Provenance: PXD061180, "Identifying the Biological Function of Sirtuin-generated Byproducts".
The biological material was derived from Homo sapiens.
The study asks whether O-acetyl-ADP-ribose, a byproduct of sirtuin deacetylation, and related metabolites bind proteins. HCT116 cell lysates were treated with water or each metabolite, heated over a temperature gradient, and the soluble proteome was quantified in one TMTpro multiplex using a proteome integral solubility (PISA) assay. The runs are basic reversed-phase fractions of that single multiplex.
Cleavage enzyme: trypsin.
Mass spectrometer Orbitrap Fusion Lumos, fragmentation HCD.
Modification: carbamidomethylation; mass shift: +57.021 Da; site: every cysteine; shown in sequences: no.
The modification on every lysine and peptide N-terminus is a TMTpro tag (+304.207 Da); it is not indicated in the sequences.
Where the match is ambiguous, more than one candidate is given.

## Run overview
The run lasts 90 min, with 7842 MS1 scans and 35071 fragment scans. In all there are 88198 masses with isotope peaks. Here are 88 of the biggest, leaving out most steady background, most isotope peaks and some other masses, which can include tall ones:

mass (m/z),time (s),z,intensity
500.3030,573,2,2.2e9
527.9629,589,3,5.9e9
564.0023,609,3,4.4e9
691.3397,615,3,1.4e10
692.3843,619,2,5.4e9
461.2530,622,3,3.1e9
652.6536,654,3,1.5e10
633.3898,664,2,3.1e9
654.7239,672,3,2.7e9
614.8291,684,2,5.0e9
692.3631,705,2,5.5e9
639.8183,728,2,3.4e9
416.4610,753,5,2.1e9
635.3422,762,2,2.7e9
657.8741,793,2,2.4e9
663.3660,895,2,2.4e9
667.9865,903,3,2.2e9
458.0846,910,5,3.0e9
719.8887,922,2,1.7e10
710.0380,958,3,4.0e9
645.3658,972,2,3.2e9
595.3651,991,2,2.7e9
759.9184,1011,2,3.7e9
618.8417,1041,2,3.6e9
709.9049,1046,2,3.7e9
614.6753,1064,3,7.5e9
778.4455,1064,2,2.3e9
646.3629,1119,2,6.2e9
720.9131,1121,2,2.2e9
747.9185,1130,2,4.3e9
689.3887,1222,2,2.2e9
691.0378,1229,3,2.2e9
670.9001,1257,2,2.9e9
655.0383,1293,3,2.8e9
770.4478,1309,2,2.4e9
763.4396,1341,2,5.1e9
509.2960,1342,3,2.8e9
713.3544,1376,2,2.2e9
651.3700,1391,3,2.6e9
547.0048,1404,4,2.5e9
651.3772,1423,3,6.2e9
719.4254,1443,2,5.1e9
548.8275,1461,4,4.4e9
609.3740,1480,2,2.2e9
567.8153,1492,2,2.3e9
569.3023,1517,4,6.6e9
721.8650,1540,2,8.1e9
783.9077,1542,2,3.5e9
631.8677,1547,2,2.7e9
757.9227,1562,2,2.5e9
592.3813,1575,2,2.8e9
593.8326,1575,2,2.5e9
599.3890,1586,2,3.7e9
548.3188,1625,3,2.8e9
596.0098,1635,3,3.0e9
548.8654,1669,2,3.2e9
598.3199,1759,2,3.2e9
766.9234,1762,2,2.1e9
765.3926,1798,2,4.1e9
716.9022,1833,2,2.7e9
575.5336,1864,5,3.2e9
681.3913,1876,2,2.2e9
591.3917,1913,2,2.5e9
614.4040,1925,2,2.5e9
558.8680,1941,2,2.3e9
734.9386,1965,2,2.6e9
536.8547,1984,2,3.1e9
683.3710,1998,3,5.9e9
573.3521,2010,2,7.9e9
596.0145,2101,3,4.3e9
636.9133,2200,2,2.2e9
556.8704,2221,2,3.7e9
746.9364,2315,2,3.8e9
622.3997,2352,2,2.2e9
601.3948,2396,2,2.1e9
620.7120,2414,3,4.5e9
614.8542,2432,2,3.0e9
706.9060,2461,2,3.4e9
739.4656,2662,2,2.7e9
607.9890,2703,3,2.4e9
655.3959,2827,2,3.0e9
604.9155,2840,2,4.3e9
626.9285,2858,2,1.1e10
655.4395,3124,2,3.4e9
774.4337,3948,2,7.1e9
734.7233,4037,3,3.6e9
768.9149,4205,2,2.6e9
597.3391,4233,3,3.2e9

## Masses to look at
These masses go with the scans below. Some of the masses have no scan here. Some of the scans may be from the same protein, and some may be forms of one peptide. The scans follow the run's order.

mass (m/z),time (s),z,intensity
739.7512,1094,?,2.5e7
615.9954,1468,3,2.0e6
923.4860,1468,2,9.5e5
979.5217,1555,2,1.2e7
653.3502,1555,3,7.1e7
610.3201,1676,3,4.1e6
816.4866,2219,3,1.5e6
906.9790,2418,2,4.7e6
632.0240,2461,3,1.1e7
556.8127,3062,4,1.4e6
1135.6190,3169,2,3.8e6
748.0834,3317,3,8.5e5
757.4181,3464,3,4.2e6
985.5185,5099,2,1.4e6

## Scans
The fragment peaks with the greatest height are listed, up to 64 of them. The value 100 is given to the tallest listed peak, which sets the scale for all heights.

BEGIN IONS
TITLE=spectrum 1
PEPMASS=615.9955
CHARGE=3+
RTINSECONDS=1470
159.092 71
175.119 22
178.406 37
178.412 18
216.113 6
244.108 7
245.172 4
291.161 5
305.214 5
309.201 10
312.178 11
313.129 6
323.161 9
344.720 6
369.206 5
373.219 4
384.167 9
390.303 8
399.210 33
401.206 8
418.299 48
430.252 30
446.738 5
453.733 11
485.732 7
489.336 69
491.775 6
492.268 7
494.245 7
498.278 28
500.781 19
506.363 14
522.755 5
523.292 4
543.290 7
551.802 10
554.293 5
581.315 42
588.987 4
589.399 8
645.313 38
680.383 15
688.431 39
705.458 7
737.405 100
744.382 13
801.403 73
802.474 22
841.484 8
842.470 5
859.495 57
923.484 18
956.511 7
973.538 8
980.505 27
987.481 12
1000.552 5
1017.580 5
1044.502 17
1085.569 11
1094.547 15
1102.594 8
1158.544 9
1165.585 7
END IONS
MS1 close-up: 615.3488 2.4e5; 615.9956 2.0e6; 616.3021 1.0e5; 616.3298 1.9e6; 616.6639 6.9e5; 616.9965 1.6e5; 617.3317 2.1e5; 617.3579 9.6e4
Fragment assignments:
mz,ion
175.119,y1+ +R
312.178,y2+ +H
399.210,y3+ +S
498.278,y4+ +V
645.313,y5+ +M(ox)
323.161,y5++
744.382,y6+ +V
801.403,y7+ +G
401.206,y7++
987.481,y8+ +W
494.245,y8++
1044.502,y9+ +G
522.755,y9++
1158.544,y10+ +N
418.299,b1+ +L
489.336,b2+ +A
688.431,b4+ +QA
802.474,b5+ +N
859.495,b6+ +G
1102.594,b8+ +WG
581.315,y5-CH4SO+
291.161,y5-CH4SO++
680.383,y6-CH4SO+
737.405,y7-CH4SO+
369.206,y7-CH4SO++
485.732,y8-NH3++
980.505,y9-CH4SO+
1094.547,y10-CH4SO+
1165.585,y11-CH4SO+
841.484,b6-H2O+
842.470,b6-NH3+
1085.569,b8-NH3+
390.303,a1+
589.399,a3+
923.484,precursor++
216.113,internal GW-CO
244.108,internal GW
159.092,immonium W
305.214,cleaved tag
Top hit: LAQANGWGVM(ox)VSHR
Assignment confidence: 0.99

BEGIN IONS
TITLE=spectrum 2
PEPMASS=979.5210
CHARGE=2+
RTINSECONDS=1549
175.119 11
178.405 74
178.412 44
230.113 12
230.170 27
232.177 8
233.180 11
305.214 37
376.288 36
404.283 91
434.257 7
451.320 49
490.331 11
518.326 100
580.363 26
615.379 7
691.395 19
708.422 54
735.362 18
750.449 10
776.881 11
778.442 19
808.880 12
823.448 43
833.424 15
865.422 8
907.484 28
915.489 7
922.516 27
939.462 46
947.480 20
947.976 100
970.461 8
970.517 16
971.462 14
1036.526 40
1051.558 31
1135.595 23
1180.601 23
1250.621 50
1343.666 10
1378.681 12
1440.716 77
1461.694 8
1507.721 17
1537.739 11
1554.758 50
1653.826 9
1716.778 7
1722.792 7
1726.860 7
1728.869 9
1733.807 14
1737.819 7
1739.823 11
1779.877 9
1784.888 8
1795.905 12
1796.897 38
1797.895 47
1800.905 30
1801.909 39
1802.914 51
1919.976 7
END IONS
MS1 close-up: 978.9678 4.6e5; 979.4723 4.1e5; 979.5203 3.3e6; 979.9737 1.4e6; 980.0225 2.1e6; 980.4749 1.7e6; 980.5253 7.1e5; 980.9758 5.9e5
Fragment assignments:
mz,ion
451.320,y1+ +K
580.363,y2+ +E
708.422,y3+ +Q
823.448,y4+ +D
922.516,y5+ +V
1051.558,y6+ +E
1180.601,y7+ +E
1343.666,y8+ +Y
1440.716,y9+ +P
1554.758,y10+ +N
404.283,b1+ +V
518.326,b2+ +N
615.379,b3+ +P
778.442,b4+ +Y
907.484,b5+ +E
1036.526,b6+ +E
1135.595,b7+ +V
1250.621,b8+ +D
1378.681,b9+ +Q
1507.721,b10+ +E
691.395,y3-NH3+
1537.739,y10-NH3+
376.288,a1+
490.331,a2+
750.449,a4+
970.517,precursor-H2O++
305.214,cleaved tag
Top hit: VNPYEEVDQEK
Assignment confidence: 0.99

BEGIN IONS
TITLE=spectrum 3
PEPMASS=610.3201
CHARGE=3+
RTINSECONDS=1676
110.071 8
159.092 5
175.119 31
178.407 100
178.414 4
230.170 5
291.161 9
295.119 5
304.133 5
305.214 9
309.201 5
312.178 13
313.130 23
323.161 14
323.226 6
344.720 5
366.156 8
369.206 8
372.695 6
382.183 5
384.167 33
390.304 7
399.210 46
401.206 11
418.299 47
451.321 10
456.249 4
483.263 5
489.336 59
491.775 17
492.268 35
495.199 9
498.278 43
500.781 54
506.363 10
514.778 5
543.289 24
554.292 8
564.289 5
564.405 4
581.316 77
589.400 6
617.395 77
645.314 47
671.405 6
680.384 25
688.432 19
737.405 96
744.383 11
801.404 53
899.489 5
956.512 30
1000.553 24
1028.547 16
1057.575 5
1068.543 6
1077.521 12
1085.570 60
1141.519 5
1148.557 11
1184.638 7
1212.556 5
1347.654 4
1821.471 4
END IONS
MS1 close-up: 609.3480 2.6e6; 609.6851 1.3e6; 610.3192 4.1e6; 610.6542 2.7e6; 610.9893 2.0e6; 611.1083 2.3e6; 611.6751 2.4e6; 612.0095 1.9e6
Compared with scan 1, the neutral mass is about 17.03 Da lighter. Recurring here: scan 1's y2+, y3+, y4+, y5+, y5++, y6+, y7+ and y7++. Moved by the same mass: scan 1's b8+ to 1085.570, y10+ to 1141.519.
Fragment assignments:
mz,ion
175.119,y1+ +R
312.178,y2+ +H
399.210,y3+ +S
498.278,y4+ +V
645.314,y5+ +M(ox)
323.161,y5++
744.383,y6+ +V
372.695,y6++
801.404,y7+ +G
401.206,y7++
1141.519,y10+ +N(-nh3)GW
1212.556,y11+ +A
418.299,b1+ +L
489.336,b2+ +A
617.395,b3+ +Q
688.432,b4+ +A
1028.547,b7+ +N(-nh3)GW
1085.570,b8+ +G
1184.638,b9+ +V
382.183,y3-NH3+
581.316,y5-CH4SO+
291.161,y5-CH4SO++
680.384,y6-CH4SO+
737.405,y7-CH4SO+
369.206,y7-CH4SO++
1077.521,y10-CH4SO+
1148.557,y11-CH4SO+
1347.654,y13-CH4SO+
671.405,b4-NH3+
1068.543,b8-NH3+
390.304,a1+
589.400,a3+
1000.553,a7+
1057.575,a8+
304.133,internal GVM(ox)
110.071,immonium H
159.092,immonium W
305.214,cleaved tag
Top hit: LAQAN(-nh3)GWGVM(ox)VSHR
Assignment confidence: 0.70

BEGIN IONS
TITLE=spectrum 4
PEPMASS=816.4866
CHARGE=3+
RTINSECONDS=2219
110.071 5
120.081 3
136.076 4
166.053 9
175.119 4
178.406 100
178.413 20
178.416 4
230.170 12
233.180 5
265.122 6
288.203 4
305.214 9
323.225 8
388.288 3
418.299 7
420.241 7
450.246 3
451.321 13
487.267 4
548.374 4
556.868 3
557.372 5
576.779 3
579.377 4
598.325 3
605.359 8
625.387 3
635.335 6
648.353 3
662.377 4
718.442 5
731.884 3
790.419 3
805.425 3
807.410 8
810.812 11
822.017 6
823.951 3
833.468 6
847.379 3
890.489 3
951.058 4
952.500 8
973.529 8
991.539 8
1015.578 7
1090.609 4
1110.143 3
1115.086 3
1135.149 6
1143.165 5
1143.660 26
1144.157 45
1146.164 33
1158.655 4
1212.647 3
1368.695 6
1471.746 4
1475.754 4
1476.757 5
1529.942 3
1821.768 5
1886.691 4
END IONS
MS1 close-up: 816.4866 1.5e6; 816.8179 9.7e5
Fragment assignments:
mz,ion
175.119,y1+ +R
450.246,y4+ +FAG
1529.942,y9+
822.017,y10++ +L
951.058,y12++ +EE
1015.578,y13++ +E
418.299,b1+ +I
805.425,b4+ +EEE
810.812,precursor-NH3+++
120.081,immonium F
305.214,cleaved tag
Top hit: IEEELGSKAKFAGR
Assignment confidence: 0.90

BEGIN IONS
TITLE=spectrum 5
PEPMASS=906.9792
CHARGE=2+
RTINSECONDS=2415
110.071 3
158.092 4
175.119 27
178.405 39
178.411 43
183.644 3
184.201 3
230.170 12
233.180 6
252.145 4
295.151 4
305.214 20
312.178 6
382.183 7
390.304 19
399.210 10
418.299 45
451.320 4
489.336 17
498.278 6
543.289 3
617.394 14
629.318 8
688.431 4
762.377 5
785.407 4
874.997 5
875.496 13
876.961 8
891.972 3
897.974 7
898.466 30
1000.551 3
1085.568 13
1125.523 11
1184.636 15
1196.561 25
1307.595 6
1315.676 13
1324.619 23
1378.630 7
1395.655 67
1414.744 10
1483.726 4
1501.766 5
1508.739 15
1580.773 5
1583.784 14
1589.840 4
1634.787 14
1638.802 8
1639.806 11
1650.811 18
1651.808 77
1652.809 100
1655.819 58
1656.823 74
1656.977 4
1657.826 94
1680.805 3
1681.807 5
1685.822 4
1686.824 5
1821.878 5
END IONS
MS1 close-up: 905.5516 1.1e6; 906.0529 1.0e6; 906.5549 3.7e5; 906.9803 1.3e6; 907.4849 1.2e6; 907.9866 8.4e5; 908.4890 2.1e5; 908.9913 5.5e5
Relative to scan 1, this peptide measures about 33.02 Da lighter. Shared peaks include that scan's b1+, b2+, b4+, y1+, y2+, y3+ and y4+. Shifted by that mass: scan 1's y10+ to 1125.523.
Fragment assignments:
mz,ion
175.119,y1+ +R
312.178,y2+ +H
399.210,y3+ +S
498.278,y4+ +V
629.318,y5+ +M
785.407,y7+ +GV
1125.523,y10+ +N(-nh3)GW
1196.561,y11+ +A
1324.619,y12+ +Q
1395.655,y13+ +A
418.299,b1+ +L
489.336,b2+ +A
617.394,b3+ +Q
688.431,b4+ +A
1085.568,b8+
1184.636,b9+ +V
1315.676,b10+ +M
1414.744,b11+ +V
1501.766,b12+ +S
158.092,y1-NH3+
295.151,y2-NH3+
382.183,y3-NH3+
1307.595,y12-NH3+
1378.630,y13-NH3+
390.304,a1+
897.974,precursor-H2O++
898.466,precursor-NH3++
110.071,immonium H
305.214,cleaved tag
Top hit: LAQAN(-nh3)GWGVMVSHR
Assignment confidence: 0.70

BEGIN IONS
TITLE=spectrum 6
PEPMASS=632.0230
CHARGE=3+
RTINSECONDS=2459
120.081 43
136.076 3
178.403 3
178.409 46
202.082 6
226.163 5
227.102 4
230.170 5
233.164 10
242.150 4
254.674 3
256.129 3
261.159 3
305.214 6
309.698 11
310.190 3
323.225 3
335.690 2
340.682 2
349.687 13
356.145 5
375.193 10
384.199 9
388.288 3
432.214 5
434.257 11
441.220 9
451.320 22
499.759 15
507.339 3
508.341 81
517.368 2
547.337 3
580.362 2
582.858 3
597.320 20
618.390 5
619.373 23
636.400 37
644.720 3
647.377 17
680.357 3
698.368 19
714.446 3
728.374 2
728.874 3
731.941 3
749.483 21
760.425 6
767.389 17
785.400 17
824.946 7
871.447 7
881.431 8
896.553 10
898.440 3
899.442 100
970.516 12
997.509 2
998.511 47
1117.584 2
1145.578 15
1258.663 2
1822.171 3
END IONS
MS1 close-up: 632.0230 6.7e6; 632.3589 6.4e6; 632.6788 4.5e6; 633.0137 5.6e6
Fragment assignments:
mz,ion
451.320,y1+ +K
226.163,y1++
508.341,y2+ +G
254.674,y2++
636.400,y3+ +Q
749.483,y4+ +L
896.553,y5+ +F
434.257,b1+ +E
597.320,b2+ +Y
698.368,b3+ +T
785.400,b4+ +S
899.442,b5+ +N
998.511,b6+ +V
1145.578,b7+ +F
1258.663,b8+ +L
618.390,y3-H2O+
619.373,y3-NH3+
310.190,y3-NH3++
680.357,b3-H2O+
767.389,b4-H2O+
881.431,b5-H2O+
871.447,a5+
970.516,a6+
1117.584,a7+
202.082,internal SN
233.164,internal FL-CO
242.150,internal LQ
261.159,internal FL
120.081,immonium F
136.076,immonium Y
305.214,cleaved tag
Top hit: EYTSNVFLQGK
Assignment confidence: 0.99

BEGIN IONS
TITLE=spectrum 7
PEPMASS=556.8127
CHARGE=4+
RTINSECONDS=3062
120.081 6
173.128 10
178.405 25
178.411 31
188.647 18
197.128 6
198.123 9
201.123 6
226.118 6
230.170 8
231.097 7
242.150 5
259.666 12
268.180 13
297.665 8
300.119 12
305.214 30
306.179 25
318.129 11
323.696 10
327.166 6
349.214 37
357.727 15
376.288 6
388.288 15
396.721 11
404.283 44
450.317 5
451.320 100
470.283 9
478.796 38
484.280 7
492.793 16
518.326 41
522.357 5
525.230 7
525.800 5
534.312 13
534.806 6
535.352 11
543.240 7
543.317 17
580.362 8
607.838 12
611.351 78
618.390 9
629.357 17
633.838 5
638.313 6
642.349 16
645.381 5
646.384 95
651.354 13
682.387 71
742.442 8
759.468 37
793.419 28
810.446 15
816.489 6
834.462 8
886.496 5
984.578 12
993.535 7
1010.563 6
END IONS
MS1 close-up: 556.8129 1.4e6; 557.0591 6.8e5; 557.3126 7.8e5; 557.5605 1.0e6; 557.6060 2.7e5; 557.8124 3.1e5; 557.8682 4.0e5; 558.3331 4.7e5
Fragment assignments:
mz,ion
451.320,y1+ +K
611.351,y2+ +C
306.179,y2++
682.387,y3+ +A
810.446,y4+ +Q
1010.563,y6+ +SL
404.283,b1+ +V
518.326,b2+ +N
646.384,b3+ +Q
759.468,b4+ +I
816.489,b5+ +G
984.578,b7+ +S(-h2o)V
297.665,y2-NH3++
793.419,y4-NH3+
993.535,y6-NH3+
629.357,b3-NH3+
742.442,b4-NH3+
376.288,a1+
618.390,a3+
173.128,internal VT-CO
201.123,internal VT
226.118,internal GS(-h2o)V
231.097,internal TE
242.150,internal QI
300.119,internal TES-H2O
318.129,internal TES
327.166,internal GS(-h2o)VT
305.214,cleaved tag
Top hit: VNQIGS(-h2o)VTESLQACK
Assignment confidence: 0.45
Alternatives: VNQIGSVT(-h2o)ESIQACK (confidence 0.25); VNQIGS(-h2o)VTESIQACK (confidence 0.20)

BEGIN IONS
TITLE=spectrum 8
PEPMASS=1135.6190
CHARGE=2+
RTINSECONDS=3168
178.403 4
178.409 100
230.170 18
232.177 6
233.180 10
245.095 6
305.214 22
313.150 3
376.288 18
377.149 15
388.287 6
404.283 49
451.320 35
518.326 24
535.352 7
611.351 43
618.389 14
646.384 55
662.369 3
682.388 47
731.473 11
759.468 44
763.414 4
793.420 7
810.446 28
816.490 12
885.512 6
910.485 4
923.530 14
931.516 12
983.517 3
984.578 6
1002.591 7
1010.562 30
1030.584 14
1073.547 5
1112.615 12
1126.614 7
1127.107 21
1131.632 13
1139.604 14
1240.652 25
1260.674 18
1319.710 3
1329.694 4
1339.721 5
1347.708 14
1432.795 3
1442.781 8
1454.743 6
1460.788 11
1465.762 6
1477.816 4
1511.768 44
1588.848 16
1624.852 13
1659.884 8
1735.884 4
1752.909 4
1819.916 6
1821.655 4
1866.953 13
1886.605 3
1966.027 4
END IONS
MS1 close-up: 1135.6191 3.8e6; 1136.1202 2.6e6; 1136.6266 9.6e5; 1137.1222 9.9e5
Fragment assignments:
mz,ion
451.320,y1+ +K
611.351,y2+ +C
682.388,y3+ +A
810.446,y4+ +Q
923.530,y5+ +L
1010.562,y6+ +S
1139.604,y7+ +E
1240.652,y8+ +T
1339.721,y9+ +V
1454.743,y10+ +S(fo)
1511.768,y11+ +G
1624.852,y12+ +I
1752.909,y13+ +Q
1866.953,y14+ +N
404.283,b1+ +V
518.326,b2+ +N
646.384,b3+ +Q
759.468,b4+ +I
816.490,b5+ +G
931.516,b6+ +S(fo)
1030.584,b7+ +V
1131.632,b8+ +T
1260.674,b9+ +E
1347.708,b10+ +S
1460.788,b11+ +L
1588.848,b12+ +Q
1659.884,b13+ +A
1819.916,b14+ +C
793.420,y4-NH3+
1735.884,y13-NH3+
1329.694,b10-H2O+
1442.781,b11-H2O+
376.288,a1+
618.389,a3+
731.473,a4+
1002.591,a7+
1319.710,a10+
1432.795,a11+
1126.614,precursor-H2O++
1127.107,precursor-NH3++
305.214,cleaved tag
Top hit: VNQIGS(fo)VTESLQACK
Assignment confidence: 0.65
Alternatives: VNQIGS(fo)VTESIQACK (confidence 0.25)
I/L variants: identical fragment masses.

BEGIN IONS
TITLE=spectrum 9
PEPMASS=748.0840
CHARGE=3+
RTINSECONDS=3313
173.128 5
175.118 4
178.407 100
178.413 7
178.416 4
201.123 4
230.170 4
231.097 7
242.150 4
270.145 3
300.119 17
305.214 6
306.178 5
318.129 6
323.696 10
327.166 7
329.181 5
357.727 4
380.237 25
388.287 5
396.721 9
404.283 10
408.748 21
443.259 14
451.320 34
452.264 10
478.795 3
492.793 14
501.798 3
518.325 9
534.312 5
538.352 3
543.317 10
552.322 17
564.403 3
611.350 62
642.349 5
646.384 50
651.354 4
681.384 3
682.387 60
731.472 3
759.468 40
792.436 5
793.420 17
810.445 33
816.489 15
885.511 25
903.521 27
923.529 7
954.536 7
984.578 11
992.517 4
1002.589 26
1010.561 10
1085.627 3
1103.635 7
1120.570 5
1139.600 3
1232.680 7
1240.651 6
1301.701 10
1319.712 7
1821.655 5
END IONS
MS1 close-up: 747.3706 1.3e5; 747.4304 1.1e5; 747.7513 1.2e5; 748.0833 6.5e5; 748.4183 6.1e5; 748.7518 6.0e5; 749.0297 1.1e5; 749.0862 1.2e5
Fragment assignments:
mz,ion
451.320,y1+ +K
611.350,y2+ +C
306.178,y2++
682.387,y3+ +A
810.445,y4+ +Q
923.529,y5+ +L
1010.561,y6+ +S
1139.600,y7+ +E
1240.651,y8+ +T
404.283,b1+ +V
518.325,b2+ +N
646.384,b3+ +Q
759.468,b4+ +I
816.489,b5+ +G
903.521,b6+ +S
1002.589,b7+ +V
1103.635,b8+ +T
1232.680,b9+ +E
1319.712,b10+ +S
792.436,y4-H2O+
793.420,y4-NH3+
885.511,b6-H2O+
984.578,b7-H2O+
1085.627,b8-H2O+
1301.701,b10-H2O+
731.472,a4+
173.128,internal VT-CO
201.123,internal VT
231.097,internal TE
242.150,internal QI
300.119,internal TES-H2O
318.129,internal TES
329.181,internal SLQ
305.214,cleaved tag
Top hit: VNQIGSVTESLQACK
Assignment confidence: 0.80
Alternatives: VNQIGSVTESIQACK (confidence 0.20)
I/L variants: identical fragment masses.

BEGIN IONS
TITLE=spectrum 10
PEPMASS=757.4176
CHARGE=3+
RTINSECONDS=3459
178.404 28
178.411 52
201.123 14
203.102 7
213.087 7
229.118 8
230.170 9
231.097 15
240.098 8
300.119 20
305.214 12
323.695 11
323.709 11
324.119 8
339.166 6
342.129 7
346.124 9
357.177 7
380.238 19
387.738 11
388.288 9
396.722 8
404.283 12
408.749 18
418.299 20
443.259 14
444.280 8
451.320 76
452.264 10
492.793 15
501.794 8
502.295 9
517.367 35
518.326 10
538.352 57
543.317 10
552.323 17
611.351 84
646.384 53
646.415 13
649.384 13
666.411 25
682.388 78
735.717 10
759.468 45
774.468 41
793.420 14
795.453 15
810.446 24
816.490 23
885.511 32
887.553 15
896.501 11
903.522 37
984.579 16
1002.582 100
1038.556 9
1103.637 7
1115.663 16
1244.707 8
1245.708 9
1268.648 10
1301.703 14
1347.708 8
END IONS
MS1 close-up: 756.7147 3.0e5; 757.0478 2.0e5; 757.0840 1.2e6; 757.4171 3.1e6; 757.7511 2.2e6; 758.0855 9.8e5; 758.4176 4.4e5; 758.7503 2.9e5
Fragment assignments:
mz,ion
451.320,y1+ +K
611.351,y2+ +C
682.388,y3+ +A
810.446,y4+ +Q
1038.556,y6+ +S(fo)L
1268.648,y8+ +TE
404.283,b1+ +V
518.326,b2+ +N
646.384,b3+ +Q
759.468,b4+ +I
816.490,b5+ +G
903.522,b6+ +S
1002.582,b7+ +V
1103.637,b8+ +T
1347.708,b10+ +ES(fo)
793.420,y4-NH3+
885.511,b6-H2O+
984.579,b7-H2O+
201.123,internal VT
203.102,internal TE-CO
213.087,internal TE-H2O
229.118,internal S(fo)L
231.097,internal TE
339.166,internal S(fo)LQ-H2O
346.124,internal TES(fo)
357.177,internal S(fo)LQ
305.214,cleaved tag
Top hit: VNQIGSVTES(fo)LQACK
Assignment confidence: 0.65
Alternatives: VNQIGSVTES(fo)IQACK (confidence 0.25)
I/L variants: identical fragment masses.

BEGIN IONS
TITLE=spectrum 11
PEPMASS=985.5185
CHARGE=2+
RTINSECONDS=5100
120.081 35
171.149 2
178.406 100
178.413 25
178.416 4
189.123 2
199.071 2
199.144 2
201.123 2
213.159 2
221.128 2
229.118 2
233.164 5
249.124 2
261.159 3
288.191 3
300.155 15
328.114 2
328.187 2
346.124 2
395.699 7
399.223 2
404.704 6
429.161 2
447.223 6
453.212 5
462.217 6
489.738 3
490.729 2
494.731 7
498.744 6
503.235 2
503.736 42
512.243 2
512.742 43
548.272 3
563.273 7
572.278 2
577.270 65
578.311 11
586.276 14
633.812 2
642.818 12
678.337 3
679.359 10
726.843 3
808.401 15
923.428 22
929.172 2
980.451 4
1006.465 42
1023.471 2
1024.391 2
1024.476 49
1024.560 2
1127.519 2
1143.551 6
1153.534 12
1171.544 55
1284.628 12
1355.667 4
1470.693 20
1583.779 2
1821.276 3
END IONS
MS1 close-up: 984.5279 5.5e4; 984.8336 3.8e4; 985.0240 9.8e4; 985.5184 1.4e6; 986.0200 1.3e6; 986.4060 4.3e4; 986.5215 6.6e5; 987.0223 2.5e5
Fragment assignments:
mz,ion
189.123,y2+ +GL
288.191,y3+ +V
578.311,b3+ +SGE
679.359,b4+ +T
808.401,b5+ +E
923.428,b6+ +D
1024.476,b7+ +T
1171.544,b8+ +F
1284.628,b9+ +I
1355.667,b10+ +A
1470.693,b11+ +D
1583.779,b12+ +L
1006.465,b7-H2O+
1153.534,b8-H2O+
1143.551,a8+
300.155,internal IAD
328.114,internal TED-H2O
328.187,internal DLV
346.124,internal TED
399.223,internal ADLV
447.223,internal FIAD
120.081,immonium F
Top hit: SGETEDTFIADLVVGL
Assignment confidence: 0.99

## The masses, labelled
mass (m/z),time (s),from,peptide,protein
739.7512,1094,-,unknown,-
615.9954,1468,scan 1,LAQANGWGVM(ox)VSHR,ENO1
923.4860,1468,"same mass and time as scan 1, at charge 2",LAQANGWGVM(ox)VSHR,ENO1
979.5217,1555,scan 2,VNPYEEVDQEK,MGME1
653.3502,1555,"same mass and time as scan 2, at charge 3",VNPYEEVDQEK,MGME1
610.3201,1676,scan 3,LAQAN(-nh3)GWGVM(ox)VSHR (uncertain),"ENO1, if the peptide is right"
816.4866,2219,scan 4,IEEELGSKAKFAGR,ENO1
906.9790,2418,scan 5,LAQAN(-nh3)GWGVMVSHR (uncertain),"ENO1, if the peptide is right"
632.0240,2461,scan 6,EYTSNVFLQGK,MGME1
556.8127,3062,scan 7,VNQIGS(-h2o)VTESLQACK (site uncertain),ENO1 (or a close relative)
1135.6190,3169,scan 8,VNQIGS(fo)VTESLQACK (I or L uncertain),ENO1 (or a close relative)
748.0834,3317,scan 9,VNQIGSVTESLQACK (I or L uncertain),ENO1 (or a close relative)
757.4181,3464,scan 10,VNQIGSVTES(fo)LQACK (I or L uncertain),ENO1 (or a close relative)
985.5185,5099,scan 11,SGETEDTFIADLVVGL,ENO1 (or a close relative)

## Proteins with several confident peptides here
- Scans 1, 4, 7, 8, 9, 10 and 11: 4 peptides of Alpha-enolase (ENO1, P06733). These scans cover residues 344-388 and 413-426 of its 434 residues. 2 of the peptides could also come from a close relative. Scans 3 and 5 may belong here too.
- Scans 2 and 6: 2 peptides of Mitochondrial genome maintenance exonuclease 1 (MGME1, Q9BQP7). These scans cover residues 41-51 and 167-177 of its 344 residues.